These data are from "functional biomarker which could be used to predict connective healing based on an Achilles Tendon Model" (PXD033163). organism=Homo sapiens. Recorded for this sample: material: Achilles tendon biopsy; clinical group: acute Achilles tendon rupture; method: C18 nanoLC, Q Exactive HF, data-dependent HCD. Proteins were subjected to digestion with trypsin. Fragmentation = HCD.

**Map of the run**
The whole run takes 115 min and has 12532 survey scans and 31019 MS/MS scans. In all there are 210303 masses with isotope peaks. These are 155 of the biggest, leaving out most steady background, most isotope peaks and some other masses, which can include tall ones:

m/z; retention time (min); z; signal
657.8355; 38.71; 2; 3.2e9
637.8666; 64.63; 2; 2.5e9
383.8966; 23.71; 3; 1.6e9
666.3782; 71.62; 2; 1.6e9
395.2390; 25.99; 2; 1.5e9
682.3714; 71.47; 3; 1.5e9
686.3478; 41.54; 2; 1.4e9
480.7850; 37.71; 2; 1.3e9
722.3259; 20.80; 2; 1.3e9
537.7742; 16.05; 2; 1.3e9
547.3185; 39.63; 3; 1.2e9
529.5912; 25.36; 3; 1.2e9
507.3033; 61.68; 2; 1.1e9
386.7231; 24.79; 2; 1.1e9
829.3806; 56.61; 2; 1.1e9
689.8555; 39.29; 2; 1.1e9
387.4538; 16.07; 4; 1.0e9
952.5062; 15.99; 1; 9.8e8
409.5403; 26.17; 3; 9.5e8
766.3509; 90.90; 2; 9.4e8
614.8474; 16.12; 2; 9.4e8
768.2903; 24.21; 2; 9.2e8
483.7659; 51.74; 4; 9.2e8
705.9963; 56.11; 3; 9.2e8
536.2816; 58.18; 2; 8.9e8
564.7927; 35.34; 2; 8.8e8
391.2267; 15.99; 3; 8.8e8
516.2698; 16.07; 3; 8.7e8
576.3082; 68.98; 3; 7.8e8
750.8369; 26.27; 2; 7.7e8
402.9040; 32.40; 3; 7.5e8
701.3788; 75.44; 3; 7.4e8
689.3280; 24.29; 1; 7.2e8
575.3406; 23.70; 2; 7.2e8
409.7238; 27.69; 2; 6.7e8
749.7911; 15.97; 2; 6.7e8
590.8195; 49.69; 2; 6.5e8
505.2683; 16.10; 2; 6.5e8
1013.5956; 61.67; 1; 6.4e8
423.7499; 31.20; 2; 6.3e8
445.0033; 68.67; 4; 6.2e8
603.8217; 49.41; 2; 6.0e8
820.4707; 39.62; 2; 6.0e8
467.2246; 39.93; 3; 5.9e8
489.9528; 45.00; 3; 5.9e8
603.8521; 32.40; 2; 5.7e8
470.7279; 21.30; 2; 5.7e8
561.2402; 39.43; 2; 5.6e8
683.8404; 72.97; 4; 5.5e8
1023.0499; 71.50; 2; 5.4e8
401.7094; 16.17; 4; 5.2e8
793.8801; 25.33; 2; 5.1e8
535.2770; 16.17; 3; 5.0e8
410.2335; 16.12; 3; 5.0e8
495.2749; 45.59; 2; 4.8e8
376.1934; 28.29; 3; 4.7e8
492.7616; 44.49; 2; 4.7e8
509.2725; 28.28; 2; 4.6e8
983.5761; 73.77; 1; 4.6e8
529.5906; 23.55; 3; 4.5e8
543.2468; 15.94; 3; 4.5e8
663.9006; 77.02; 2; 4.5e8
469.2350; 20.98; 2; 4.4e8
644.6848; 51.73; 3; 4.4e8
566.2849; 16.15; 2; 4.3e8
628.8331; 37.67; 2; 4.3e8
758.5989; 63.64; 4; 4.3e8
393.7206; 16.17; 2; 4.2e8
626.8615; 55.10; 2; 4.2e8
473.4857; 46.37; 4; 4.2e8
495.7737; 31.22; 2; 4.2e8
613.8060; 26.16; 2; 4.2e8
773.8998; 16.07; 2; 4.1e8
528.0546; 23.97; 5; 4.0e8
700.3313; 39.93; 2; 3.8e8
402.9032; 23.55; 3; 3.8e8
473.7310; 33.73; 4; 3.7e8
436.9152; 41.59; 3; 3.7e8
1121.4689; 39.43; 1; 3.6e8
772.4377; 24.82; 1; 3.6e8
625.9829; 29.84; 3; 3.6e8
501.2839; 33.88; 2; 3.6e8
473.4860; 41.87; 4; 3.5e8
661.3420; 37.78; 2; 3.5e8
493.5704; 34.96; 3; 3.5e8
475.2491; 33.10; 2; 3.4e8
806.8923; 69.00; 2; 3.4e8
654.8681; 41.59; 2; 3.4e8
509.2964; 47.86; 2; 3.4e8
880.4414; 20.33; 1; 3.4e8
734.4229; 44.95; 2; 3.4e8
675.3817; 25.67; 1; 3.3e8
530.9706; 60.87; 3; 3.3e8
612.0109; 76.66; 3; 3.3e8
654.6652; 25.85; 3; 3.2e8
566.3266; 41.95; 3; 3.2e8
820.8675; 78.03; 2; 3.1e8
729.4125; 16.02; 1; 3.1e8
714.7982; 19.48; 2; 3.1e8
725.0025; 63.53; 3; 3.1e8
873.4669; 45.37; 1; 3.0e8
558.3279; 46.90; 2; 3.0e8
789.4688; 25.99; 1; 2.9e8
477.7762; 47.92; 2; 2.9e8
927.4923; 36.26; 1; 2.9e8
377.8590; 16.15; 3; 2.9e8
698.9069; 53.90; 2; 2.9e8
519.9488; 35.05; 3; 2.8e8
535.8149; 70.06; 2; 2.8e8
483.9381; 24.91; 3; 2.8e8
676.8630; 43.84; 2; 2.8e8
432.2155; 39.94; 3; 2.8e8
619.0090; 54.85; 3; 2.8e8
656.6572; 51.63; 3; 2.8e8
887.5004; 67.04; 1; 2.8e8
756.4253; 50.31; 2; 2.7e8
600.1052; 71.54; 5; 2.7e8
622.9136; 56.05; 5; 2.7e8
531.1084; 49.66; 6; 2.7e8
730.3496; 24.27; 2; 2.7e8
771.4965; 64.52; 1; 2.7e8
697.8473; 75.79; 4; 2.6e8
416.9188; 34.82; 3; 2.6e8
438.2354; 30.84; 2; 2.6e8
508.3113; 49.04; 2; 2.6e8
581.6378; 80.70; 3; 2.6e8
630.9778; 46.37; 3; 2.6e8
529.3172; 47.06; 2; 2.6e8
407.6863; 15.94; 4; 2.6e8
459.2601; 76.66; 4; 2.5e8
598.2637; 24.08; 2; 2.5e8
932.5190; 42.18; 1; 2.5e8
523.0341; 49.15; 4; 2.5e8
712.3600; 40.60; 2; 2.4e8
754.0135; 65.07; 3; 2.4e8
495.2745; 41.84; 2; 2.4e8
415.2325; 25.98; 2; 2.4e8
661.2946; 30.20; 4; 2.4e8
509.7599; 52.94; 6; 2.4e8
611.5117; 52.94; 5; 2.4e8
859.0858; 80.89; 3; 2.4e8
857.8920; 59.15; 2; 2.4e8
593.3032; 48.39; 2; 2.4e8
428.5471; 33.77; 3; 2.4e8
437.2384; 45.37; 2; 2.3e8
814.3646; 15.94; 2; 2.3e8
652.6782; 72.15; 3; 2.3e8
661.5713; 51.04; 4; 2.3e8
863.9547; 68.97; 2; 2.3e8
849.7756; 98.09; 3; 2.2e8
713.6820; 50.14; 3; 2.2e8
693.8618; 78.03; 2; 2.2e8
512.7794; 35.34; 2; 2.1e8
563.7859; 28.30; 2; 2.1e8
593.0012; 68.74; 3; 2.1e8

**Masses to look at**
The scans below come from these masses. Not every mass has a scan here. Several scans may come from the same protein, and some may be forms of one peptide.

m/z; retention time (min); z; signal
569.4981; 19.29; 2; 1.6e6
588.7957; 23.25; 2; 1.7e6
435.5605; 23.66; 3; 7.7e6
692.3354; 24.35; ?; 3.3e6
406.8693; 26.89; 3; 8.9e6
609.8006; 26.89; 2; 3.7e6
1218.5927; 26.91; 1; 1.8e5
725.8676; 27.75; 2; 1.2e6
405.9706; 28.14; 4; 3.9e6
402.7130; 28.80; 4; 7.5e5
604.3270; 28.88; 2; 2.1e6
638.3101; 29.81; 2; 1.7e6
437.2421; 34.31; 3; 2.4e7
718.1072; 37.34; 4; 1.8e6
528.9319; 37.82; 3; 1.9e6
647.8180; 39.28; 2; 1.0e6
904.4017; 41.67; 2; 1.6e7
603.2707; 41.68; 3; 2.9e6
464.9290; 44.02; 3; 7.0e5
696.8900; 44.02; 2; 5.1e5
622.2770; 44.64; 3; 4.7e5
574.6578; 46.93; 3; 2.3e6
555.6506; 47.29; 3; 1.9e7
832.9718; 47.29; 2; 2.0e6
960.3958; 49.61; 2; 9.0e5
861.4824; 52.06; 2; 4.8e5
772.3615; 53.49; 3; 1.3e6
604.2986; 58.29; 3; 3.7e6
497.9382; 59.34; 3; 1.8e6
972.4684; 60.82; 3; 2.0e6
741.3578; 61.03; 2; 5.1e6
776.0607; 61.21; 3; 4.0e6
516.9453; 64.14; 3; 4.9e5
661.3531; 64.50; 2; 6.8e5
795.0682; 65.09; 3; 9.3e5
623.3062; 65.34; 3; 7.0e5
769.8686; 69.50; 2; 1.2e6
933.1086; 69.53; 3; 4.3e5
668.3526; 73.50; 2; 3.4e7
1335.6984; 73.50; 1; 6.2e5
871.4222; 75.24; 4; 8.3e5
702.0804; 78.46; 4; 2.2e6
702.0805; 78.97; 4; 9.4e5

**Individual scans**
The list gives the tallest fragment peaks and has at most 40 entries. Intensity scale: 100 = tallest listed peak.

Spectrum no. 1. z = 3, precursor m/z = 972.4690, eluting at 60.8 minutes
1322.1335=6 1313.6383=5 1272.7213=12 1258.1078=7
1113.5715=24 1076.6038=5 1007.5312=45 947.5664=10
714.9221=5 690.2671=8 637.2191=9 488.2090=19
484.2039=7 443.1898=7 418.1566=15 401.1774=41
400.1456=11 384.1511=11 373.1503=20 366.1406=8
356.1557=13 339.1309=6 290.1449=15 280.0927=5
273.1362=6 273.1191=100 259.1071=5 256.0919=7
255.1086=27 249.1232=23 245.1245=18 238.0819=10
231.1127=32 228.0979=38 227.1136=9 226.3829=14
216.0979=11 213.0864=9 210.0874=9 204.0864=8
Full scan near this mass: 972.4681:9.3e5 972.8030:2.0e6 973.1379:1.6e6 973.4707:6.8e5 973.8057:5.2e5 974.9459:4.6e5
Rank 1: [Carbamidomethyl]-SQQSSDPDPNC[Carbamidomethyl]VDRPVEGYLAVAVVR (40%) or something else (60%)
Assigned peaks:
mz,ion
213.0864,int DP
216.0979,int QS
245.1245,a2+
255.1086,b2-H2O+
256.0919,b2-NH3+
273.1191,b2+
384.1511,b3-NH3+
401.1774,b3+
418.1566,int QSSD
488.2090,b4+
690.2671,b6+
714.9221,y13++
947.5664,y9+
1007.5312,y18++
1076.6038,y10+
1113.5715,y20++
1258.1078,y23++
1272.7213,y12+
1313.6383,y24-NH3++
1322.1335,y24++

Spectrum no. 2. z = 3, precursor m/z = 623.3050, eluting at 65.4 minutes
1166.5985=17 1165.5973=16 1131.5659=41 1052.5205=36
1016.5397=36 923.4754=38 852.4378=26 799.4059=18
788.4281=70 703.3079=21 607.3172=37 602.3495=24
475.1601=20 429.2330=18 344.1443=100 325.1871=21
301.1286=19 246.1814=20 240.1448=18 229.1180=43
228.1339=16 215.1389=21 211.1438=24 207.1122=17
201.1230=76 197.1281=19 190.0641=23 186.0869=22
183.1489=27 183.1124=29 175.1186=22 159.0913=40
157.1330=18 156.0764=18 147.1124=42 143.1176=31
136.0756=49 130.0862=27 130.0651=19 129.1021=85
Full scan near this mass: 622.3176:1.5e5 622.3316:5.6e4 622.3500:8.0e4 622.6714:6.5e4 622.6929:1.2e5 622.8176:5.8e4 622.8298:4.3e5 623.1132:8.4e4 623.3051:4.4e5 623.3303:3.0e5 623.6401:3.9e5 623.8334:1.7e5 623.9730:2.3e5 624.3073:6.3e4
Rank 1: [Carbamidomethyl]-C[Carbamidomethyl]STSPLLEAC[Carbamidomethyl]EFLRK (35%) or something else (65%)
Assigned peaks:
mz,ion
129.1021,y1-H2O+
130.0862,y1-NH3+
147.1124,y1+
190.0641,a1+
475.1601,b4-H2O+
703.3079,b6+
852.4378,y6+
923.4754,y7+
1052.5205,y8+
1165.5973,y9+
1166.5985,y9+ isotope

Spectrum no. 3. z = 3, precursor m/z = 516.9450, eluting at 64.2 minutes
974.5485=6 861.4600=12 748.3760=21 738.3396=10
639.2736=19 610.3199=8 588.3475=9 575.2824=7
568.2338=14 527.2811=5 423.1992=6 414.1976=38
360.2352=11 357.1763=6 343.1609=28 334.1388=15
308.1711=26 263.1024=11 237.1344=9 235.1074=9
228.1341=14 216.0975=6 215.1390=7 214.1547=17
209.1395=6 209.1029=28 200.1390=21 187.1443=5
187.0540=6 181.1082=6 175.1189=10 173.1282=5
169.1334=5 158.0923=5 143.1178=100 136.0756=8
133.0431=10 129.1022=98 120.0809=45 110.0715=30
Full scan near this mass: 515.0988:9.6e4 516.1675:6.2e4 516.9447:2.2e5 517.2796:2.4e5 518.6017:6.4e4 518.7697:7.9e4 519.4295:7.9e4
Rank 1: [Carbamidomethyl]-LADFALLC[Carbamidomethyl]LDGKR (70%) or something else (30%)
Assigned peaks:
mz,ion
120.0809,immonium F
133.0431,immonium C(cam)
143.1178,a1+
158.0923,y1-NH3+
175.1189,y1+
214.1547,a2+
334.1388,int ADF
357.1763,b3+
360.2352,y3+
575.2824,b5+
588.3475,y5+
748.3760,y6+
861.4600,y7+
974.5485,y8+

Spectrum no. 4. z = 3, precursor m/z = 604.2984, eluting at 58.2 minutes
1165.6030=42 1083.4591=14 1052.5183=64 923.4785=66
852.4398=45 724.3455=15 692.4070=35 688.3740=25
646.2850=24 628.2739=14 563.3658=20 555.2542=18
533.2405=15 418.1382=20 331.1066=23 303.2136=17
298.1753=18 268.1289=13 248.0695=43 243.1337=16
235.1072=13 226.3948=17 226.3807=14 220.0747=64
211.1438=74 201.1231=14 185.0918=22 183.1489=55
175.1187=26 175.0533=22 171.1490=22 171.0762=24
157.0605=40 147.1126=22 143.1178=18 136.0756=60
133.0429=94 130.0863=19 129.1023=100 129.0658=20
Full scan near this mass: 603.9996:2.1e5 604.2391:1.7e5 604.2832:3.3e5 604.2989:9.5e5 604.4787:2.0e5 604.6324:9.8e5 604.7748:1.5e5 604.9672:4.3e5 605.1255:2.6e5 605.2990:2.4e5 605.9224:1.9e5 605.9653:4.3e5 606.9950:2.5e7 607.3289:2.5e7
Rank 1: C[Carbamidomethyl]STSPLLEAC[Carbamidomethyl]EFLRK (99%)
Assigned peaks:
mz,ion
129.1023,y1-H2O+
130.0863,y1-NH3+
133.0429,a1+
147.1126,y1+
183.1489,int PL-CO
185.0918,int SP
211.1438,int PL
220.0747,a2+
243.1337,int LE
248.0695,b2+
298.1753,int SPL
303.2136,y2+
331.1066,b3-H2O+
418.1382,b4-H2O+
563.3658,y4+
628.2739,b6-H2O+
646.2850,b6+
688.3740,y11++
692.4070,y5+
852.4398,y6+
923.4785,y7+
1052.5183,y8+
1165.6030,y9+

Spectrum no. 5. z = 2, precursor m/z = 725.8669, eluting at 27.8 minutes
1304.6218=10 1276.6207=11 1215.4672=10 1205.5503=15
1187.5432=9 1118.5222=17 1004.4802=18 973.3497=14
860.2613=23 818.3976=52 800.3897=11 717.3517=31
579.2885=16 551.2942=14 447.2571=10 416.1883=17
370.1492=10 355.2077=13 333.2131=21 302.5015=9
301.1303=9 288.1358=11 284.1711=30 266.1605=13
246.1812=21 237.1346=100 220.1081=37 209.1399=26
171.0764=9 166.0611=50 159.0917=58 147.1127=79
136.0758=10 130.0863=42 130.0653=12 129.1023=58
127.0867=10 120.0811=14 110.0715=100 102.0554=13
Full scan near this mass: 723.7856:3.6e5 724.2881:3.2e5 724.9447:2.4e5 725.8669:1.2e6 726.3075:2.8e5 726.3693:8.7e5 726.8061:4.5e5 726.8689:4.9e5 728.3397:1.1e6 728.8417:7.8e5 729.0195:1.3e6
Rank 1: [Carbamidomethyl]-RSDTSLTWNSVK (35%) or RSD[Carbamidomethyl]TSLTWNSVK (25%) or something else (40%)
Assigned peaks under the best match:
mz,ion
129.1023,y1-H2O+
130.0863,y1-NH3+
147.1127,y1+
159.0917,immonium W
246.1812,y2+
333.2131,y3+
416.1883,b3+
447.2571,y4+
717.3517,b6+
800.3897,b7-H2O+
818.3976,b7+
1004.4802,b8+
1118.5222,b9+
1187.5432,b10-H2O+
1205.5503,b10+
1276.6207,a11+
1304.6218,b11+

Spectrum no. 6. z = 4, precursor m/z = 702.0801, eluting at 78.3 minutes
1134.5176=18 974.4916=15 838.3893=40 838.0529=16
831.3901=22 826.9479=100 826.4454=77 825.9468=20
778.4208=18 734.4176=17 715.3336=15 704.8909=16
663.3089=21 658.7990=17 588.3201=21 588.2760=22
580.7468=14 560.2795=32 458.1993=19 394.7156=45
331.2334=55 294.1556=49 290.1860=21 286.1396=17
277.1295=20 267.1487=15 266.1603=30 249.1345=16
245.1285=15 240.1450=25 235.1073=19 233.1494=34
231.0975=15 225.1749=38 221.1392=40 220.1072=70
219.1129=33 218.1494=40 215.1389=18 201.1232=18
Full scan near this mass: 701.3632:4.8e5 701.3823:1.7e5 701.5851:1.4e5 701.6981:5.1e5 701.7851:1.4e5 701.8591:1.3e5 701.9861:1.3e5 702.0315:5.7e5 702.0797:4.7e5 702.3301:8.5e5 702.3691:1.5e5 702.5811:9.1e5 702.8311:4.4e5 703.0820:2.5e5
Rank 1: unidentified

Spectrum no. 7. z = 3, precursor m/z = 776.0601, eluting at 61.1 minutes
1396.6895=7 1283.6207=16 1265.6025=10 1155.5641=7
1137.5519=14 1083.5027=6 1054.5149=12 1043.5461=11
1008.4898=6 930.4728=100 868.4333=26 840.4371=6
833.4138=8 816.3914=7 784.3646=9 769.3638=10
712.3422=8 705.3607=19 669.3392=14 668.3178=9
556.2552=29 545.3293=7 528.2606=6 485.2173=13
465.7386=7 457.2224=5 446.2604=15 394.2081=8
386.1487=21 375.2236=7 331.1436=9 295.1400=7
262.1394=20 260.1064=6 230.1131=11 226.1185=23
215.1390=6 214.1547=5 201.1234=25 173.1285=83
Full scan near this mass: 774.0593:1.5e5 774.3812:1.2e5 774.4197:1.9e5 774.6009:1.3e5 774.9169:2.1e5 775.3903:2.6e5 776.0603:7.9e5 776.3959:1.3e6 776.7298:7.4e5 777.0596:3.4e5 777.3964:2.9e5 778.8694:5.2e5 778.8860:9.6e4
Rank 1: SITC[Carbamidomethyl]IHGVWTQLPQC[Carbamidomethyl]VAIDK (99%)
Assigned peaks:
mz,ion
173.1285,a2+
201.1234,b2+
215.1390,int IT
226.1185,int PQ
230.1131,int TQ
260.1064,int C[Carbamidomethyl]V
262.1394,y2+
331.1436,int C[Carbamidomethyl]VA
375.2236,y3+
386.1487,int PQC[Carbamidomethyl]
446.2604,y4+
457.2224,y8-NH3++
465.7386,y8++
485.2173,int PQC[Carbamidomethyl]V
545.3293,y5+
556.2552,int PQC[Carbamidomethyl]VA
669.3392,int PQC[Carbamidomethyl]VAI
705.3607,y6+
712.3422,b6+
769.3638,b7+
816.3914,y7-NH3+
833.4138,y7+
840.4371,a8+
868.4333,b8+
930.4728,y8+
1043.5461,y9+
1054.5149,b9+
1137.5519,b10-H2O+
1155.5641,b10+
1265.6025,b11-H2O+
1283.6207,b11+
1396.6895,b12+

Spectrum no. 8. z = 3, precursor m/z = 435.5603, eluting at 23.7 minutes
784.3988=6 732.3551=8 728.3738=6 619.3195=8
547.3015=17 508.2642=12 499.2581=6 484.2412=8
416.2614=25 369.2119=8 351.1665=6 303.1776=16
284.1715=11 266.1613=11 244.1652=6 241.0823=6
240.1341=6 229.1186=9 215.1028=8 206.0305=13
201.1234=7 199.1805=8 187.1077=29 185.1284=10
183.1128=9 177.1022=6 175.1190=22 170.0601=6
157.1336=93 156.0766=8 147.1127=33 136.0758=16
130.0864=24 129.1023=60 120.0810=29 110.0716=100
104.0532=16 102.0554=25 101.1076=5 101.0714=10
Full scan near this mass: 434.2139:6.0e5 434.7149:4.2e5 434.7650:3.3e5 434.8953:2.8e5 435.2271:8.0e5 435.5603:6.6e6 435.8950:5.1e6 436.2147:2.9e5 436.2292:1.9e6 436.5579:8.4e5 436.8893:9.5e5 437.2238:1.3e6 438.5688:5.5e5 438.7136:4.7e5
Rank 1: EKLQEEMLQR as its M+1 isotope (30%) or [Carbamidomethyl]-ALDVMVSTFHK (15%) or ALDVM[Carbamidomethyl]VSTFHK (10%) or ALD[Carbamidomethyl]VMVSTFHK (10%) or something else (35%)
Assigned peaks under the best match:
mz,ion
101.0714,immonium Q
101.1076,immonium K
102.0554,a1+
104.0532,immonium M
175.1190,y1+
240.1341,b2-H2O+
303.1776,y2+
416.2614,y3+
547.3015,y4+

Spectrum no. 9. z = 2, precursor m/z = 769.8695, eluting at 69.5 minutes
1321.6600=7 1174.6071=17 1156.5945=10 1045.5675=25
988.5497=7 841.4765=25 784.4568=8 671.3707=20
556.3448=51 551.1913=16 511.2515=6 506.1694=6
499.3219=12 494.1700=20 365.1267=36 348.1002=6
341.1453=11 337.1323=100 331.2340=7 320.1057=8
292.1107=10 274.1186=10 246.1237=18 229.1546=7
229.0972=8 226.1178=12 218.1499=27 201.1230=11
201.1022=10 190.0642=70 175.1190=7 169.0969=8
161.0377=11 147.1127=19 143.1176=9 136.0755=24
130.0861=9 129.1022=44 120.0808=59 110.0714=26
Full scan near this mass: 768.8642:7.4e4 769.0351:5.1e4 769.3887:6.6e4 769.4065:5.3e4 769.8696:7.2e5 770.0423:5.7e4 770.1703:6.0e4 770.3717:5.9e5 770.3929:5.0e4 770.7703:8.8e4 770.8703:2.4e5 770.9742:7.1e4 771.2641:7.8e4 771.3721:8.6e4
Rank 1: [Carbamidomethyl]-C[Carbamidomethyl]FEGFGIDGPAIAK (70%) or something else (30%)
Assigned peaks:
mz,ion
120.0808,immonium F
129.1022,y1-H2O+
130.0861,y1-NH3+
147.1127,y1+
169.0969,int PA
190.0642,a1+
201.1230,y2-NH3+
218.1499,y2+
226.1178,int GPA
331.2340,y3+
337.1323,a2+
341.1453,int DGPA
365.1267,b2+
494.1700,b3+
499.3219,y5+
551.1913,b4+
556.3448,y6+
671.3707,y7+
784.4568,y8+
841.4765,y9+
988.5497,y10+
1045.5675,y11+
1156.5945,y12-H2O+
1174.6071,y12+

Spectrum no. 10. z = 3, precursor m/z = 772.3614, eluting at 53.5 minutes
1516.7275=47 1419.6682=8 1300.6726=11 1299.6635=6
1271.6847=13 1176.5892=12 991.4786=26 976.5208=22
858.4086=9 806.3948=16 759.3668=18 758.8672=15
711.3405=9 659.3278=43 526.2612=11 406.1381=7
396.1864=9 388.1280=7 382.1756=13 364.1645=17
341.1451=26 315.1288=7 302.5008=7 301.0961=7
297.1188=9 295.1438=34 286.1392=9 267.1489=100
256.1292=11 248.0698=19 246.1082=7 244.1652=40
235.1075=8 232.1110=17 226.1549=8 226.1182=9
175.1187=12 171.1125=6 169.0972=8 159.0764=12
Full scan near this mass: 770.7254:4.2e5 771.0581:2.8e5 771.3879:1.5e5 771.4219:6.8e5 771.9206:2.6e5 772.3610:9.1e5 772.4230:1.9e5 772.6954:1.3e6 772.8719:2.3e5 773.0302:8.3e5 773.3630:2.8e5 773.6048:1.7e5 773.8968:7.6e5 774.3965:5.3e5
Rank 1: FFSASC[Carbamidomethyl]VPGADK[Carbamidomethyl]GQFPNLC[Carbamidomethyl]R (40%) or something else (60%)
Assigned peaks:
mz,ion
159.0764,int SA
175.1187,y1+
226.1182,int PGA
235.1075,int FS
246.1082,int SAS
248.0698,int SC[Carbamidomethyl]
267.1489,a2+
295.1438,b2+
341.1451,int PGAD
364.1645,b3-H2O+
382.1756,b3+
406.1381,int SASC[Carbamidomethyl]
526.2612,int PGADK[Carbamidomethyl]
659.3278,y5+
758.8672,y13++
759.3668,y13++ isotope
806.3948,y6+
991.4786,y8+
1176.5892,y9+
1419.6682,y12+
1516.7275,y13+

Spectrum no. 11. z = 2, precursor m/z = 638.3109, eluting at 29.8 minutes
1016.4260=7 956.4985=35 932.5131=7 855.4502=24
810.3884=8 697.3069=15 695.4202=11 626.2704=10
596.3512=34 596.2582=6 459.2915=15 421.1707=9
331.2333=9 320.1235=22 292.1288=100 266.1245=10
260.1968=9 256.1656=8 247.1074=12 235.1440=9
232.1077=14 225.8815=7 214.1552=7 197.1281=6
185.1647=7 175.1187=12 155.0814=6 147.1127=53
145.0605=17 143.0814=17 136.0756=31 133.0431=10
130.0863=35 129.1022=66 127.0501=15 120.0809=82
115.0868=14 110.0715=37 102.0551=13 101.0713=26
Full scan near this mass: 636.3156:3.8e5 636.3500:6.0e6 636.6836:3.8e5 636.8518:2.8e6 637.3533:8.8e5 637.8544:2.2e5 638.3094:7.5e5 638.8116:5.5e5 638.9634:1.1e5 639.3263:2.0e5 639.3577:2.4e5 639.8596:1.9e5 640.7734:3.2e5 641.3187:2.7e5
Rank 1: [Carbamidomethyl]-DFTC[Carbamidomethyl]VHQALK (60%) or D[Carbamidomethyl]FTC[Carbamidomethyl]VHQALK (10%) or something else (30%)
Assigned peaks under the best match:
mz,ion
101.0713,immonium Q
110.0715,immonium H
120.0809,immonium F
129.1022,y1-H2O+
130.0863,y1-NH3+
133.0431,immonium C(cam)
145.0605,a1+
147.1127,y1+
260.1968,y2+
266.1245,int HQ
292.1288,a2+
320.1235,b2+
331.2333,y3+
421.1707,b3+
459.2915,y4+
596.3512,y5+
695.4202,y6+
855.4502,y7+
956.4985,y8+
1016.4260,b8+

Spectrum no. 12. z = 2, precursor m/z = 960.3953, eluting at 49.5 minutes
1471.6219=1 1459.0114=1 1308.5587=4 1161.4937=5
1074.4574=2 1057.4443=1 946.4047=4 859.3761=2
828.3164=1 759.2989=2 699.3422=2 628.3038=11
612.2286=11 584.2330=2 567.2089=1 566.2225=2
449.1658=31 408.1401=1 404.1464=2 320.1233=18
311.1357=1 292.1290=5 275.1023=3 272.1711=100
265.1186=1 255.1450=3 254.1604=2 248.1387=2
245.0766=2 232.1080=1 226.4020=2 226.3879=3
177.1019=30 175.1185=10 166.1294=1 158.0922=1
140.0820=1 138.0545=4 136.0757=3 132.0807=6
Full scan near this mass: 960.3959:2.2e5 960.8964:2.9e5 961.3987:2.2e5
Rank 1: [Carbamidomethyl]-FDEYFSQSC[Carbamidomethyl]APGSDPR (70%) or something else (30%)
Assigned peaks:
mz,ion
136.0757,immonium Y
158.0922,y1-NH3+
175.1185,y1+
177.1019,a1+
245.0766,int DE
254.1604,y2-H2O+
255.1450,y2-NH3+
272.1711,y2+
292.1290,a2+
311.1357,int YF
320.1233,b2+
408.1401,int DEY
449.1658,b3+
584.2330,a4+
612.2286,b4+
628.3038,y6+
699.3422,y7+
759.2989,b5+
828.3164,b6-H2O+
859.3761,y8+
946.4047,y9+
1057.4443,y10-NH3+
1074.4574,y10+
1161.4937,y11+
1308.5587,y12+
1471.6219,y13+

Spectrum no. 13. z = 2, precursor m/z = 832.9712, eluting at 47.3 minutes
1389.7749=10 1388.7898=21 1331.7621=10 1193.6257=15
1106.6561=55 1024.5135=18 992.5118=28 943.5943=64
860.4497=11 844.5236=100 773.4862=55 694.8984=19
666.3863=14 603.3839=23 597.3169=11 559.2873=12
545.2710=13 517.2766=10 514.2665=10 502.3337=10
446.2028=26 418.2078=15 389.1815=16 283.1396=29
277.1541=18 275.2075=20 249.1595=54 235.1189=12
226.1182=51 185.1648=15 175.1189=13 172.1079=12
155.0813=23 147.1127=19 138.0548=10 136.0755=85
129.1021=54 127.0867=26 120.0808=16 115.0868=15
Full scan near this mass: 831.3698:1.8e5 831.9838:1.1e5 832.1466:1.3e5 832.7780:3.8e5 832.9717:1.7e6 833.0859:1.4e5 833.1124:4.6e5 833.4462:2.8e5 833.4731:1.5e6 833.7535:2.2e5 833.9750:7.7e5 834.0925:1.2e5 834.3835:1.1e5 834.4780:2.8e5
Rank 1: YLGPQYVAGITNLKK (99%)
Assigned peaks:
mz,ion
127.0867,int GP-CO
129.1021,y1-H2O+
136.0755,immonium Y
147.1127,y1+
155.0813,int GP
226.1182,int PQ
249.1595,a2+
275.2075,y2+
277.1541,b2+
283.1396,int GPQ
389.1815,int PQY
446.2028,int GPQY
502.3337,y4+
559.2873,b5+
603.3839,y5+
666.3863,y12++
694.8984,y13++
773.4862,y7+
844.5236,y8+
943.5943,y9+
1106.6561,y10+
1331.7621,y12+
1388.7898,y13+

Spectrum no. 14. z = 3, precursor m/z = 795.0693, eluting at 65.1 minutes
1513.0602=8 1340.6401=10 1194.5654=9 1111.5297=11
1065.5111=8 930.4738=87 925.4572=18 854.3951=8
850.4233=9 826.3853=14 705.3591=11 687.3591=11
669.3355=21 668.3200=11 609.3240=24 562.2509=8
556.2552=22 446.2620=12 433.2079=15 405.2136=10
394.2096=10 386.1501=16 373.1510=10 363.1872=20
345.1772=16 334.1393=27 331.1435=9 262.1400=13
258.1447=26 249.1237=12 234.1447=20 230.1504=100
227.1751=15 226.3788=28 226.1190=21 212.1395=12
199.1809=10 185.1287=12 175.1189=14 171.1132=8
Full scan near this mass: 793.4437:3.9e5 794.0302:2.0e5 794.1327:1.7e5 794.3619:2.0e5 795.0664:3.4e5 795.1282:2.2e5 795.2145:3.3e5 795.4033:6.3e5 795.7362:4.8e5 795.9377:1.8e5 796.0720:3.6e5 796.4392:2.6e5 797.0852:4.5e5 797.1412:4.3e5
Rank 1: [Carbamidomethyl]-SITC[Carbamidomethyl]IHGVWTQLPQC[Carbamidomethyl]VAIDK (35%) or something else (65%)
Assigned peaks:
mz,ion
171.1132,int VA
185.1287,int AI
226.1190,int PQ
230.1504,a2+
258.1447,b2+
262.1400,y2+
331.1435,int C[Carbamidomethyl]VA
386.1501,int PQC[Carbamidomethyl]
446.2620,y4+
556.2552,int PQC[Carbamidomethyl]VA
669.3355,int PQC[Carbamidomethyl]VAI
705.3591,y6+
826.3853,b7+
925.4572,b8+
930.4738,y8+
1111.5297,b9+
1194.5654,b10-H2O+
1340.6401,b11+

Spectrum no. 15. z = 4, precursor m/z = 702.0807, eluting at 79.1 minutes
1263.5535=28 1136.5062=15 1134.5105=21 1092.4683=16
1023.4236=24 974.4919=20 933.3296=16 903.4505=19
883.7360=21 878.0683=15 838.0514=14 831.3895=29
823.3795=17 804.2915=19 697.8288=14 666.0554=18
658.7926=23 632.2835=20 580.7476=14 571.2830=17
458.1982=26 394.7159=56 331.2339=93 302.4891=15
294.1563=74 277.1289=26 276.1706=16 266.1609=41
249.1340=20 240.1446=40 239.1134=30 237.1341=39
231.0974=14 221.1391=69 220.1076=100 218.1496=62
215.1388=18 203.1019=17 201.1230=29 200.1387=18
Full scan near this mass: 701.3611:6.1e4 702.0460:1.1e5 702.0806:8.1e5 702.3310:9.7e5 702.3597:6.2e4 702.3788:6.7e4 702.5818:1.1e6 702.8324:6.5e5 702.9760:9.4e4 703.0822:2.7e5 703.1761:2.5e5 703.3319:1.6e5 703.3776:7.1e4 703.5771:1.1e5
Rank 1: no reliable match

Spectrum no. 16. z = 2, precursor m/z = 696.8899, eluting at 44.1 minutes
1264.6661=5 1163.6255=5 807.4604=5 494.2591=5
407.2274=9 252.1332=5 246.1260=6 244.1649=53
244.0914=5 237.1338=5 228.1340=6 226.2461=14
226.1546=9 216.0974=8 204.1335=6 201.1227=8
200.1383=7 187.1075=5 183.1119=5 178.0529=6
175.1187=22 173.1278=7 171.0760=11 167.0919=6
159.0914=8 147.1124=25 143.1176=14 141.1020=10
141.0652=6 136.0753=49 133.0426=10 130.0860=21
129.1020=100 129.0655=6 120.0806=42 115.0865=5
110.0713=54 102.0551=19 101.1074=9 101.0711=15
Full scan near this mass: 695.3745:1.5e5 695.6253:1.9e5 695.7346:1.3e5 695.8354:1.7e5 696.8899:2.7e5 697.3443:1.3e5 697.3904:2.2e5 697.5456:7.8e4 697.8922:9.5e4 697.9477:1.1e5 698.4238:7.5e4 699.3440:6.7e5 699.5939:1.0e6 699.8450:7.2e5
Rank 1: KTNLESILSYPK (99%)
Assigned peaks:
mz,ion
101.1074,a1+
102.0551,immonium E
129.1020,y1-H2O+
130.0860,y1-NH3+
136.0753,immonium Y
147.1124,y1+
226.1546,y2-H2O+
244.1649,y2+
407.2274,y3+
494.2591,y4+
807.4604,y7+
1163.6255,y10+
1264.6661,y11+

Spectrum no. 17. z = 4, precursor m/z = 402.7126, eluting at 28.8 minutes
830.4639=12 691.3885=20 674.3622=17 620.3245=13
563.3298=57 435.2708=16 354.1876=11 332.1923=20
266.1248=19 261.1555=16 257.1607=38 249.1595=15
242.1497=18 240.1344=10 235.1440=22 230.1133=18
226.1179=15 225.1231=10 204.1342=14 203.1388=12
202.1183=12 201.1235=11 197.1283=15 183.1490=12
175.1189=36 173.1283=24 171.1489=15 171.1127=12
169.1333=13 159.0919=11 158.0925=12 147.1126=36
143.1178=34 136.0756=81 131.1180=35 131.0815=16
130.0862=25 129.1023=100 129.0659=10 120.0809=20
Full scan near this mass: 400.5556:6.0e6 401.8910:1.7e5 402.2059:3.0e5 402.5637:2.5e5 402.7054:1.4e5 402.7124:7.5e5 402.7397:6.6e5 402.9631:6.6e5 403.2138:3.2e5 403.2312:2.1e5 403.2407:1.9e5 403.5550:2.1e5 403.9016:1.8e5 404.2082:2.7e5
Rank 1: HQAQIDHYLGLANK (90%)
Assigned peaks:
mz,ion
129.1023,y1-H2O+
130.0862,y1-NH3+
131.0815,y2++
136.0756,immonium Y
147.1126,y1+
242.1497,int GLA
261.1555,y2+
266.1248,b2+
332.1923,y3+

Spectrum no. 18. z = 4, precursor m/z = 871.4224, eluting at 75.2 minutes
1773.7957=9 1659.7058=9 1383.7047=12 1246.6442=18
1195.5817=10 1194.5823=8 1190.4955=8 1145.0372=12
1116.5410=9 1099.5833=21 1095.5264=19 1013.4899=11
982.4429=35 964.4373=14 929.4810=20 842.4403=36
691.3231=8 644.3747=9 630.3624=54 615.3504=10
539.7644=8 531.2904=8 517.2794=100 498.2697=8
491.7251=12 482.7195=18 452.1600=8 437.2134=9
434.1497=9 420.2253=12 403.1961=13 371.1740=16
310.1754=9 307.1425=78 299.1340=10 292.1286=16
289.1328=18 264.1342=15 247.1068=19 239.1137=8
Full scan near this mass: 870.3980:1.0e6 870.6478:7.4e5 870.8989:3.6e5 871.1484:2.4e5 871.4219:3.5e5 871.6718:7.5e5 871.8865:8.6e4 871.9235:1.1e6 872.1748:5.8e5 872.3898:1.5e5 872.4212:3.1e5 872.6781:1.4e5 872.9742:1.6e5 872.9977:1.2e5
Rank 1: [Carbamidomethyl]-FSC[Carbamidomethyl]KPGFTIVGPNSVQC[Carbamidomethyl]YHFGLSPDLPIC[Carbamidomethyl]K (75%) or something else (25%)
Assigned peaks:
mz,ion
264.1342,a2+
289.1328,y2-H2O+
292.1286,b2+
299.1340,int PNS
307.1425,y2+
371.1740,int PIC[Carbamidomethyl]
403.1961,y3-NH3+
420.2253,y3+
434.1497,b3-H2O+
452.1600,b3+
482.7195,b8-H2O++
491.7251,b8++
517.2794,y4+
615.3504,int PGFTIV
630.3624,y5+
842.4403,y7+
929.4810,y8+
964.4373,b8-H2O+
982.4429,b8+
1095.5264,b9+
1099.5833,y10+
1116.5410,y19++
1145.0372,y20++
1194.5823,b10+
1195.5817,b10+ isotope
1246.6442,y11+
1383.7047,y12+

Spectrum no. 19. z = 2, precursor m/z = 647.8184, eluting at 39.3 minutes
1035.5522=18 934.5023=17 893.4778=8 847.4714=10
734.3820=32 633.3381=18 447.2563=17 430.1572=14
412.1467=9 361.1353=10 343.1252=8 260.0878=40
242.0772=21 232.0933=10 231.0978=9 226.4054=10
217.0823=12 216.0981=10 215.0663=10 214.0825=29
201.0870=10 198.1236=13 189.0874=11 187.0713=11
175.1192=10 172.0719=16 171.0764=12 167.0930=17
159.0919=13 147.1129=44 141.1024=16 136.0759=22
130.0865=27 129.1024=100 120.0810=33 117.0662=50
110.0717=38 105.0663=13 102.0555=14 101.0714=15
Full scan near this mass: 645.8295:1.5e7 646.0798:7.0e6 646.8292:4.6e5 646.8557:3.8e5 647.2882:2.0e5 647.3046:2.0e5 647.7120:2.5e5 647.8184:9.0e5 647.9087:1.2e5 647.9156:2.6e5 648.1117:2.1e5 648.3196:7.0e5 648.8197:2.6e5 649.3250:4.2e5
Rank 1: [Carbamidomethyl]-SDTSLTWNSVK (60%) or SD[Carbamidomethyl]TSLTWNSVK (10%) or something else (30%)
Assigned peaks under the best match:
mz,ion
117.0662,a1+
129.1024,y1-H2O+
130.0865,y1-NH3+
147.1129,y1+
159.0919,immonium W
171.0764,int TS-H2O
189.0874,int TS
217.0823,int DT
232.0933,a2+
242.0772,b2-H2O+
260.0878,b2+
343.1252,b3-H2O+
361.1353,b3+
430.1572,b4-H2O+
447.2563,y4+
633.3381,y5+
734.3820,y6+
847.4714,y7+
934.5023,y8+
1035.5522,y9+

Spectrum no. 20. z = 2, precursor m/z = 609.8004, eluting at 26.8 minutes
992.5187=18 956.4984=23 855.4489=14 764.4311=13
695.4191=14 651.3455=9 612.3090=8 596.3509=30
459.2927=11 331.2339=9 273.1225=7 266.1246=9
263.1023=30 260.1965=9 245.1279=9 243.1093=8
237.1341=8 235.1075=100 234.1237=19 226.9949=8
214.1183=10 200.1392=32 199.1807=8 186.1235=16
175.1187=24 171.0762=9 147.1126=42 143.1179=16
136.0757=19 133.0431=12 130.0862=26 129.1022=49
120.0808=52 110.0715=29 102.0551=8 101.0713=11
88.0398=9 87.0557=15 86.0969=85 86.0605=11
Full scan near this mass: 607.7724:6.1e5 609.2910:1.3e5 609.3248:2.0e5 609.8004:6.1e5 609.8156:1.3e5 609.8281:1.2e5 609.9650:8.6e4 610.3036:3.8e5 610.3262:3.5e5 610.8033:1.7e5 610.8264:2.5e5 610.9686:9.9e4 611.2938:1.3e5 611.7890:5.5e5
Rank 1: DFTC[Carbamidomethyl]VHQALK (99%)
Assigned peaks:
mz,ion
86.0969,immonium L/I
88.0398,a1+
101.0713,immonium Q
110.0715,immonium H
120.0808,immonium F
129.1022,y1-H2O+
130.0862,y1-NH3+
133.0431,immonium C(cam)
147.1126,y1+
235.1075,a2+
237.1341,int VH
260.1965,y2+
263.1023,b2+
266.1246,int HQ
331.2339,y3+
459.2927,y4+
596.3509,y5+
695.4191,y6+
855.4489,y7+
956.4984,y8+

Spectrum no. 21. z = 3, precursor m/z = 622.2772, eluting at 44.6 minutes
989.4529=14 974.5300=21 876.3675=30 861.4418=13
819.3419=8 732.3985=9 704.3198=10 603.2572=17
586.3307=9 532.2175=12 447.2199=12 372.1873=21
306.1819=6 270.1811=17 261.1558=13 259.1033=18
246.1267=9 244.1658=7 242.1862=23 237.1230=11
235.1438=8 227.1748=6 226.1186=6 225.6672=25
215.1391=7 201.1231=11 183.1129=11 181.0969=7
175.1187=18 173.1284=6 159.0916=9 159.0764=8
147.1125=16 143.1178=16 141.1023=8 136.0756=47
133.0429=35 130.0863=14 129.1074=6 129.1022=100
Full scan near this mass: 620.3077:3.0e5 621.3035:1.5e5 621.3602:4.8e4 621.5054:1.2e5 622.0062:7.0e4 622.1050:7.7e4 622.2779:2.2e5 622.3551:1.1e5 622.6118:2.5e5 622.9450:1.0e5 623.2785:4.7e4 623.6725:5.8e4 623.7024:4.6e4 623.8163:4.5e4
Rank 1: [Carbamidomethyl]-SNLC[Carbamidomethyl]ALC[Carbamidomethyl]IGDEQGENK (75%) or something else (25%)
Assigned peaks:
mz,ion
129.1022,y1-H2O+
130.0863,y1-NH3+
133.0429,immonium C(cam)
147.1125,y1+
259.1033,b2+
261.1558,y2+
372.1873,b3+
447.2199,y4+
532.2175,b4+
603.2572,b5+
704.3198,y6+
819.3419,y7+
876.3675,b7+
989.4529,b8+

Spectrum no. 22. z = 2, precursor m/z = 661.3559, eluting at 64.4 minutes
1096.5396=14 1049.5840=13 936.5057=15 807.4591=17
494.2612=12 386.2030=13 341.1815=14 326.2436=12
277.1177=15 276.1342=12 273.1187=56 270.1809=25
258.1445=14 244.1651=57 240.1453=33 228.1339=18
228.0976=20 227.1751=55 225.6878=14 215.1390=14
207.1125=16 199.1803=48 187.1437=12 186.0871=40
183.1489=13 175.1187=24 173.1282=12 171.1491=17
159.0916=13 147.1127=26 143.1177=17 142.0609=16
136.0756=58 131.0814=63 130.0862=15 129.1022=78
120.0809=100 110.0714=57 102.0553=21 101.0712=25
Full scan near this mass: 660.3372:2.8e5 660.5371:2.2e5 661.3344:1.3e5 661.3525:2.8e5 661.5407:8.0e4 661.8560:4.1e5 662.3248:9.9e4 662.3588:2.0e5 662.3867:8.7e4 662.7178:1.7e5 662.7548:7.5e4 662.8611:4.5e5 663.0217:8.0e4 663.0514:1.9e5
Relative to scan 16, the neutral mass is about 71.07 Da lighter. Recurring here: that scan's y1+, y2+, y4+ and y7+.
Rank 1: [Carbamidomethyl]-TNLESILSYPK (60%) or something else (40%)
Assigned peaks:
mz,ion
102.0553,immonium E
129.1022,y1-H2O+
130.0862,y1-NH3+
131.0814,a1+
136.0756,immonium Y
147.1127,y1+
244.1651,y2+
273.1187,b2+
386.2030,b3+
494.2612,y4+
807.4591,y7+
936.5057,y8+
1049.5840,y9+

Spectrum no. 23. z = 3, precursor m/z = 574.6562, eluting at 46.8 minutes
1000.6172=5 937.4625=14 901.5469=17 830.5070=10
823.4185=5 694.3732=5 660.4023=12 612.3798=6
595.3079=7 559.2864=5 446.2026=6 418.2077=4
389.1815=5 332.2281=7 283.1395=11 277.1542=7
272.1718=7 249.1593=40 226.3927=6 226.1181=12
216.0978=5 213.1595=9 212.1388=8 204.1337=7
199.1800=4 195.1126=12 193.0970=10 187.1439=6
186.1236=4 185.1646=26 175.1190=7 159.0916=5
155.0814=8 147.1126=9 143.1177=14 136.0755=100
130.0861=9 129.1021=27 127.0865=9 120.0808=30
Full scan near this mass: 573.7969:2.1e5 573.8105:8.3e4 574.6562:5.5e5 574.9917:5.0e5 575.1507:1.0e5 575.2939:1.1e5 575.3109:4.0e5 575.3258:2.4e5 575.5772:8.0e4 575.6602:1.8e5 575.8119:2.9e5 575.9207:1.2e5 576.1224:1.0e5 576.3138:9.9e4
Compared with scan 13, this peptide measures about 57.02 Da heavier. The peaks in common include scan 13's b2+, b5+ and y1+. Shifted by that mass: scan 13's y2+ to 332.2281, y5+ to 660.4023, y7+ to 830.5070, y8+ to 901.5469, y9+ to 1000.6172.
Rank 1: YLGPQYVAGITNLK[Carbamidomethyl]K (75%) or something else (25%)
Assigned peaks:
mz,ion
127.0865,int GP-CO
129.1021,y1-H2O+
130.0861,y1-NH3+
136.0755,immonium Y
147.1126,y1+
155.0814,int GP
216.0978,int TN
226.1181,int PQ
249.1593,a2+
277.1542,b2+
283.1395,int GPQ
332.2281,y2+
389.1815,int PQY
446.2026,int GPQY
559.2864,b5+
660.4023,y5+
830.5070,y7+
901.5469,y8+
1000.6172,y9+

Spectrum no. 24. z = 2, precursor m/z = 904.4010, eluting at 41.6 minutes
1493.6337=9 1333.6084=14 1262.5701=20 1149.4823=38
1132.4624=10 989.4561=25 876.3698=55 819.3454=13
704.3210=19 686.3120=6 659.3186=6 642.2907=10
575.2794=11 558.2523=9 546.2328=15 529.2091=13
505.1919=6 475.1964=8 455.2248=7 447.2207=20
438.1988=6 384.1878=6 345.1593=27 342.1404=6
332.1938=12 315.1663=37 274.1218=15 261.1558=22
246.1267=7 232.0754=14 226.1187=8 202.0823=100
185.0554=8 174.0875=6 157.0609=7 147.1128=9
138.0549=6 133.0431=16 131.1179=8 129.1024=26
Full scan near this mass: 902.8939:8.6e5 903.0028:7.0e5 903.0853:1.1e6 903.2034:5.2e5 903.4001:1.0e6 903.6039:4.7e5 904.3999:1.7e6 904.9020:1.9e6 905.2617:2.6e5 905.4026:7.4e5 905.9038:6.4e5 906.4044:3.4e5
Rank 1: SNLC[Carbamidomethyl]ALC[Carbamidomethyl]IGDEQGENK (99%)
Assigned peaks:
mz,ion
129.1024,y1-H2O+
133.0431,immonium C(cam)
147.1128,y1+
174.0875,a2+
185.0554,b2-NH3+
202.0823,b2+
232.0754,int C[Carbamidomethyl]A
246.1267,int LC[Carbamidomethyl]-CO
261.1558,y2+
274.1218,int LC[Carbamidomethyl]
315.1663,b3+
345.1593,int LC[Carbamidomethyl]A
447.2207,y4+
475.1964,b4+
505.1919,int C[Carbamidomethyl]ALC[Carbamidomethyl]
529.2091,b5-NH3+
546.2328,b5+
558.2523,y5-NH3+
575.2794,y5+
642.2907,b6-NH3+
659.3186,b6+
686.3120,y6-H2O+
704.3210,y6+
819.3454,b7+
876.3698,y8+
989.4561,b9+
1132.4624,y10-NH3+
1149.4823,y10+
1262.5701,y11+
1333.6084,y12+
1493.6337,y13+

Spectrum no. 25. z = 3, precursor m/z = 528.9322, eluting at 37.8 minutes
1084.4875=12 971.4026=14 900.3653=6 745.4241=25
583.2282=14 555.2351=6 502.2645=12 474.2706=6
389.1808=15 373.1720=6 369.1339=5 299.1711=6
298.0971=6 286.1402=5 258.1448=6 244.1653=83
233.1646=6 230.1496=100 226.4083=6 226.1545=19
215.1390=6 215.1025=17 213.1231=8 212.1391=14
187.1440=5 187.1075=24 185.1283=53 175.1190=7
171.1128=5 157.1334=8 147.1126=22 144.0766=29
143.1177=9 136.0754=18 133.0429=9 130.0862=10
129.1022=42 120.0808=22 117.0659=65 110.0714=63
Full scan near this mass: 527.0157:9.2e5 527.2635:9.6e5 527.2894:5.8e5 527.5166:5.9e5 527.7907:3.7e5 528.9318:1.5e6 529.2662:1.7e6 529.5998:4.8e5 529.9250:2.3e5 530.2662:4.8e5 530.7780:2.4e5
Rank 1: [Carbamidomethyl]-SIDVAC[Carbamidomethyl]HPGYALPK (35%) or something else (65%)
Assigned peaks:
mz,ion
110.0714,immonium H
117.0659,a1+
129.1022,y1-H2O+
130.0862,y1-NH3+
133.0429,immonium C(cam)
136.0754,immonium Y
143.1177,int VA-CO
147.1126,y1+
157.1334,int AL-CO
171.1128,int VA
185.1283,int AL
187.1075,int DV-CO
215.1025,int DV
226.1545,y2-H2O+
230.1496,a2+
244.1653,y2+
258.1448,b2+
286.1402,int DVA
298.0971,int C[Carbamidomethyl]H
369.1339,int AC[Carbamidomethyl]H
373.1720,b3+
389.1808,int PGYA
502.2645,int PGYAL
745.4241,y7+

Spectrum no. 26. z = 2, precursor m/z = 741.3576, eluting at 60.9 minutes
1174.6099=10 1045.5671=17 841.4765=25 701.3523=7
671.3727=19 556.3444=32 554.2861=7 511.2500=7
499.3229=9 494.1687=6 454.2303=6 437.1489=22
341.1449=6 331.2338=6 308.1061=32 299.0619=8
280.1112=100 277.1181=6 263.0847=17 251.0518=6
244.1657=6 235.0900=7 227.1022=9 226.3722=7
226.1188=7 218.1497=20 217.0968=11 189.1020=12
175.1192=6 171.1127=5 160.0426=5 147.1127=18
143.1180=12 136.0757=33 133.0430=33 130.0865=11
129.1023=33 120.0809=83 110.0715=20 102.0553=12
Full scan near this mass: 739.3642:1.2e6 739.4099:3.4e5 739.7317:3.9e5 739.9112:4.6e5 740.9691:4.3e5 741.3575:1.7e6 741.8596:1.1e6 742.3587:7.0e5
Rank 1: C[Carbamidomethyl]FEGFGIDGPAIAK (99%)
Assigned peaks:
mz,ion
102.0553,immonium E
120.0809,immonium F
129.1023,y1-H2O+
130.0865,y1-NH3+
133.0430,a1+
143.1180,int GI-CO
147.1127,y1+
171.1127,int GI
218.1497,y2+
226.1188,int GPA
277.1181,int FE
280.1112,a2+
308.1061,b2+
331.2338,y3+
341.1449,int DGPA
437.1489,b3+
494.1687,b4+
499.3229,y5+
556.3444,y6+
671.3727,y7+
841.4765,y9+
1045.5671,y11+
1174.6099,y12+

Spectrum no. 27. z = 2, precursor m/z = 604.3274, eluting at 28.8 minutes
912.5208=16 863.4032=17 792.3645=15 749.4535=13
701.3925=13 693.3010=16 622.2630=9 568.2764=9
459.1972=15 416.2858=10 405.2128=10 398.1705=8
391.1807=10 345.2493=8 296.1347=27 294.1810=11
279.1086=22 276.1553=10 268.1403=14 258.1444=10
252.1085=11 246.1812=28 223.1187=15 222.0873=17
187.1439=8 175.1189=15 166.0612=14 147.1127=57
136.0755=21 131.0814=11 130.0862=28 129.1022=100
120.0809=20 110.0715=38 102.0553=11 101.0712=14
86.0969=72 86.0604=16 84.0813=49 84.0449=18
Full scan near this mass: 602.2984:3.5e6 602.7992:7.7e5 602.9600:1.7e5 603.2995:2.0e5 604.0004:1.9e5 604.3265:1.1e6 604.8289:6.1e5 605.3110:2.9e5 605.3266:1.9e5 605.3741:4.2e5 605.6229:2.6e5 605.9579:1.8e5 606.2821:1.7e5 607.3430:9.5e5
Rank 1: TH[Carbamidomethyl]YYAVAVVK (45%) or [Carbamidomethyl]-THYYAVAVVK (30%) or something else (25%)
Assigned peaks under the best match:
mz,ion
84.0813,immonium K-NH3
110.0715,immonium H
129.1022,y1-H2O+
130.0862,y1-NH3+
136.0755,immonium Y
147.1127,y1+
246.1812,y2+
268.1403,a2+
296.1347,b2+
345.2493,y3+
398.1705,int YYA
405.2128,int YAVA
416.2858,y4+
459.1972,b3+
622.2630,b4+
693.3010,b5+
749.4535,y7+
792.3645,b6+
863.4032,b7+
912.5208,y8+

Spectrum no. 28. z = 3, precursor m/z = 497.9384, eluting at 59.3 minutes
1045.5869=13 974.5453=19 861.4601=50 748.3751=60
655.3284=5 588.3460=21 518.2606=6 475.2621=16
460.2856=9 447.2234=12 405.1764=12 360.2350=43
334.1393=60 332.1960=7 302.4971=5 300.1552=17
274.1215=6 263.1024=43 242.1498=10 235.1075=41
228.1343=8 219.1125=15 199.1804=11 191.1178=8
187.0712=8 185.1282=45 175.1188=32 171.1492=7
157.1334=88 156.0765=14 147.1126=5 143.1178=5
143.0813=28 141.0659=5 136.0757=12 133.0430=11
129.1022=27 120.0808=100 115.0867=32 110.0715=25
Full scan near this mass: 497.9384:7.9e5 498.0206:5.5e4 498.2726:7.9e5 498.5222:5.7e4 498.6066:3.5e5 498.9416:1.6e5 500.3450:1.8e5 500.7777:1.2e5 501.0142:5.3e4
Rank 1: LADFALLC[Carbamidomethyl]LDGKR (99%)
Assigned peaks:
mz,ion
120.0808,immonium F
133.0430,immonium C(cam)
157.1334,a2+
175.1188,y1+
185.1282,b2+
187.0712,int AD
191.1178,int FA-CO
219.1125,int FA
235.1075,int DF-CO
263.1024,int DF
274.1215,int LC[Carbamidomethyl]
300.1552,b3+
332.1960,int FAL
334.1393,int ADF
360.2350,y3+
405.1764,int ADFA
447.2234,b4+
475.2621,y4+
518.2606,b5+
588.3460,y5+
748.3751,y6+
861.4601,y7+
974.5453,y8+
1045.5869,y9+

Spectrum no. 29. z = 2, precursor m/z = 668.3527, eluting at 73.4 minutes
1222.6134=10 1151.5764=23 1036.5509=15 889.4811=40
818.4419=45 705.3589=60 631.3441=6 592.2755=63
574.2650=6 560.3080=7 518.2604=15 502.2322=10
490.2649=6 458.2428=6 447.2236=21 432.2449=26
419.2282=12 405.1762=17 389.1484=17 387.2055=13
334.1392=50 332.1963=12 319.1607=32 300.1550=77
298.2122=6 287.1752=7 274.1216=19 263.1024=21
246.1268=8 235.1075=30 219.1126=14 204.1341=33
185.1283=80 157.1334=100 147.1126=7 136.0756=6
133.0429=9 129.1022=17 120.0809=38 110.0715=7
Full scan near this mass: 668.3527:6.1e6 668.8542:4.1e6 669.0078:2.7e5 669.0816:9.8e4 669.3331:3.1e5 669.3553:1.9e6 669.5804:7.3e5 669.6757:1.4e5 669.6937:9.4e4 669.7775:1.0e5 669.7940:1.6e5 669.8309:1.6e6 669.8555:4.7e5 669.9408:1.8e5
Against scan 28, this peptide measures about 156.10 Da lighter. Shared peaks include scan 28's b2+, b3+, b4+ and b5+. Moved by the same mass: scan 28's y3+ to 204.1341 (y2+ here), y4+ to 319.1607 (y3+ here), y5+ to 432.2449 (y4+ here), y6+ to 592.2755 (y5+ here), y7+ to 705.3589 (y6+ here).
Rank 1: LADFALLC[Carbamidomethyl]LDGK (99%)
Assigned peaks:
mz,ion
120.0809,immonium F
129.1022,y1-H2O+
133.0429,immonium C(cam)
147.1126,y1+
157.1334,a2+
185.1283,b2+
204.1341,y2+
219.1126,int FA
235.1075,int DF-CO
246.1268,int LC[Carbamidomethyl]-CO
263.1024,int DF
274.1216,int LC[Carbamidomethyl]
298.2122,int ALL
300.1550,b3+
319.1607,y3+
332.1963,int FAL
334.1392,int ADF
387.2055,int LLC[Carbamidomethyl]
389.1484,int C[Carbamidomethyl]LD
405.1762,int ADFA
419.2282,a4+
432.2449,y4+
447.2236,b4+
458.2428,int ALLC[Carbamidomethyl]
490.2649,a5+
502.2322,int LC[Carbamidomethyl]LD
518.2604,b5+
574.2650,y5-H2O+
592.2755,y5+
631.3441,b6+
705.3589,y6+
818.4419,y7+
889.4811,y8+
1036.5509,y9+
1151.5764,y10+
1222.6134,y11+

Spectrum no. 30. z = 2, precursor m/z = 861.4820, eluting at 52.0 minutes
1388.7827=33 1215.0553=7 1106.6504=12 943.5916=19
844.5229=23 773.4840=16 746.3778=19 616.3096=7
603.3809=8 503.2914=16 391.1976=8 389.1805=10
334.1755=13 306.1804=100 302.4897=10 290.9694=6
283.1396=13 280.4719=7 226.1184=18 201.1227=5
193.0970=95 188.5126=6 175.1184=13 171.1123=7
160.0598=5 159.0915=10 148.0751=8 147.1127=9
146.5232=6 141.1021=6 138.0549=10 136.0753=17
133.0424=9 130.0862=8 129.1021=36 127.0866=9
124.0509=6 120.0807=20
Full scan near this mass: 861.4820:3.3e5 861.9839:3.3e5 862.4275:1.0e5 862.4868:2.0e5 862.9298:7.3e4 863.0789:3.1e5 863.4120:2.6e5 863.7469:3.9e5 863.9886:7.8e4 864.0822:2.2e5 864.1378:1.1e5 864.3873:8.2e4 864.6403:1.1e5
Relative to scan 13, this peptide measures about 57.02 Da heavier. Recurring here: that scan's y1+, y5+, y7+, y8+, y9+, y10+ and y13+. Moved by the same mass: that scan's b2+ to 334.1755, b5+ to 616.3096.
Rank 1: [Carbamidomethyl]-YLGPQYVAGITNLKK (70%) or something else (30%)
Assigned peaks:
mz,ion
129.1021,y1-H2O+
130.0862,y1-NH3+
136.0753,immonium Y
147.1127,y1+
171.1123,int LG
193.0970,a1+
226.1184,int PQ
283.1396,int GPQ
306.1804,a2+
334.1755,b2+
389.1805,int PQY
391.1976,b3+
603.3809,y5+
616.3096,b5+
773.4840,y7+
844.5229,y8+
943.5916,y9+
1106.6504,y10+
1388.7827,y13+

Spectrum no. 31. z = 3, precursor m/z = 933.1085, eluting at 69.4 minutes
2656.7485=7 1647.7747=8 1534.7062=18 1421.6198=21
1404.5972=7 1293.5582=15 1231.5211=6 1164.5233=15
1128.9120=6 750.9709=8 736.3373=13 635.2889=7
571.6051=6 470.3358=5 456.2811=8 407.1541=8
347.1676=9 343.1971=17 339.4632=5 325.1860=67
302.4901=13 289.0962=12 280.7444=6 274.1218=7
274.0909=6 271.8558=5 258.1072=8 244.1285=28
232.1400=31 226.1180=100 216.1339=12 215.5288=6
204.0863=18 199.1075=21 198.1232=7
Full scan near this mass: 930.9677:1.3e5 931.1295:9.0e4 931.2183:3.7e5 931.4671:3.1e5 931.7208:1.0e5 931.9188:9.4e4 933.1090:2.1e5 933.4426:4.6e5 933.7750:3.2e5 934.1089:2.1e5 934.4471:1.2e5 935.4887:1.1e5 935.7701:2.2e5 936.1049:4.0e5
Rank 1: [Carbamidomethyl]-VSVLC[Carbamidomethyl]QENYLIQEGEEITC[Carbamidomethyl]KDGR (75%) or something else (25%)
Assigned peaks:
mz,ion
216.1339,a2+
226.1180,b2-H2O+
232.1400,y2+
244.1285,b2+
258.1072,int QE
274.1218,int LC[Carbamidomethyl]
289.0962,int C[Carbamidomethyl]Q
325.1860,b3-H2O+
343.1971,b3+
347.1676,y3+
407.1541,int ENY
456.2811,b4+
635.2889,y5+
736.3373,y6+
1164.5233,y10+
1293.5582,y11+
1404.5972,y12-NH3+
1421.6198,y12+
1534.7062,y13+
1647.7747,y14+

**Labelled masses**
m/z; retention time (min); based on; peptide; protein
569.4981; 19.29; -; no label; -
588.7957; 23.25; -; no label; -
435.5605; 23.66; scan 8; EKLQEEMLQR as its M+1 isotope (only a guess); -
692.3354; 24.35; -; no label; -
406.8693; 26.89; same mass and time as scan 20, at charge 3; DFTC[Carbamidomethyl]VHQALK; SERPING1
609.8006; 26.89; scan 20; DFTC[Carbamidomethyl]VHQALK; SERPING1
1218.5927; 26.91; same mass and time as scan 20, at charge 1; DFTC[Carbamidomethyl]VHQALK; SERPING1
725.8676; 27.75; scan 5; [Carbamidomethyl]-RSDTSLTWNSVK (only a guess); LTF, if the peptide is right
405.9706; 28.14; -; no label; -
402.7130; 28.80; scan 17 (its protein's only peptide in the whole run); HQAQIDHYLGLANK; RTN4 (rests on one peptide)
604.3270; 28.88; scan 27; TH[Carbamidomethyl]YYAVAVVK (only a guess); LTF, if the peptide is right
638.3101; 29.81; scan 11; [Carbamidomethyl]-DFTC[Carbamidomethyl]VHQALK (uncertain); SERPING1, if the peptide is right
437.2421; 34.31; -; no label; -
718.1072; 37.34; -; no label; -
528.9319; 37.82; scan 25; [Carbamidomethyl]-SIDVAC[Carbamidomethyl]HPGYALPK (only a guess); CFH, if the peptide is right
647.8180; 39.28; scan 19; [Carbamidomethyl]-SDTSLTWNSVK (uncertain); LTF, if the peptide is right
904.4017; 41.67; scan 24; SNLC[Carbamidomethyl]ALC[Carbamidomethyl]IGDEQGENK; LTF
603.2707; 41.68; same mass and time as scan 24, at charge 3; SNLC[Carbamidomethyl]ALC[Carbamidomethyl]IGDEQGENK; LTF
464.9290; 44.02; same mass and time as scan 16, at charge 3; KTNLESILSYPK; SERPING1
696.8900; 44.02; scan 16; KTNLESILSYPK; SERPING1
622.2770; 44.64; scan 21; [Carbamidomethyl]-SNLC[Carbamidomethyl]ALC[Carbamidomethyl]IGDEQGENK (uncertain); LTF, if the peptide is right
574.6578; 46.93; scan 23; YLGPQYVAGITNLK[Carbamidomethyl]K (uncertain); LTF, if the peptide is right
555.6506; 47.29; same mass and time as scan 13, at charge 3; YLGPQYVAGITNLKK; LTF
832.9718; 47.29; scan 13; YLGPQYVAGITNLKK; LTF
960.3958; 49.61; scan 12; [Carbamidomethyl]-FDEYFSQSC[Carbamidomethyl]APGSDPR (uncertain); LTF, if the peptide is right
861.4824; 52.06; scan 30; [Carbamidomethyl]-YLGPQYVAGITNLKK (uncertain); LTF, if the peptide is right
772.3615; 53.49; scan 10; FFSASC[Carbamidomethyl]VPGADK[Carbamidomethyl]GQFPNLC[Carbamidomethyl]R (only a guess); LTF, if the peptide is right
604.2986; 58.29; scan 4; C[Carbamidomethyl]STSPLLEAC[Carbamidomethyl]EFLRK; LTF
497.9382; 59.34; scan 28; LADFALLC[Carbamidomethyl]LDGKR; LTF
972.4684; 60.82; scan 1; [Carbamidomethyl]-SQQSSDPDPNC[Carbamidomethyl]VDRPVEGYLAVAVVR (only a guess); LTF, if the peptide is right
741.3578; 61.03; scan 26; C[Carbamidomethyl]FEGFGIDGPAIAK; CFH
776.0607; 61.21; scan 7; SITC[Carbamidomethyl]IHGVWTQLPQC[Carbamidomethyl]VAIDK; CFH
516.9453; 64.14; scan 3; [Carbamidomethyl]-LADFALLC[Carbamidomethyl]LDGKR (uncertain); LTF, if the peptide is right
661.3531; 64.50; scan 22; [Carbamidomethyl]-TNLESILSYPK (uncertain); SERPING1, if the peptide is right
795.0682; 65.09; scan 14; [Carbamidomethyl]-SITC[Carbamidomethyl]IHGVWTQLPQC[Carbamidomethyl]VAIDK (only a guess); CFH, if the peptide is right
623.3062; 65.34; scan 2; [Carbamidomethyl]-C[Carbamidomethyl]STSPLLEAC[Carbamidomethyl]EFLRK (only a guess); LTF, if the peptide is right
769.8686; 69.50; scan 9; [Carbamidomethyl]-C[Carbamidomethyl]FEGFGIDGPAIAK (uncertain); CFH, if the peptide is right
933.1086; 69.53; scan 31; [Carbamidomethyl]-VSVLC[Carbamidomethyl]QENYLIQEGEEITC[Carbamidomethyl]KDGR (uncertain); CFH, if the peptide is right
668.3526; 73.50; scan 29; LADFALLC[Carbamidomethyl]LDGK; LTF
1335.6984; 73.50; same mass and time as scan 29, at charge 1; LADFALLC[Carbamidomethyl]LDGK; LTF
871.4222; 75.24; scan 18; [Carbamidomethyl]-FSC[Carbamidomethyl]KPGFTIVGPNSVQC[Carbamidomethyl]YHFGLSPDLPIC[Carbamidomethyl]K (uncertain); CFH, if the peptide is right
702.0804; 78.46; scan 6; no label; -
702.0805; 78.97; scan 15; no label; -

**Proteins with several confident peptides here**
- Scans 4, 13, 24, 28 and 29: 5 peptides of Lactotransferrin (LTF, P02788). These scans cover residues 520-535, 587-599 and 681-710 of its 710 residues. Scans 1, 2, 3, 5, 10, 12, 19, 21, 23, 27 and 30 may belong here too.
- Scans 7 and 26: 2 peptides of Complement factor H (CFH, P08603). These scans cover residues 730-749 and 959-972 of its 1231 residues. Scans 9, 14, 18, 25 and 31 may belong here too.
- Scans 16 and 20: 2 peptides of Plasma protease C1 inhibitor (SERPING1, P05155). These scans cover residues 190-211 of its 500 residues. Scans 11 and 22 may belong here too.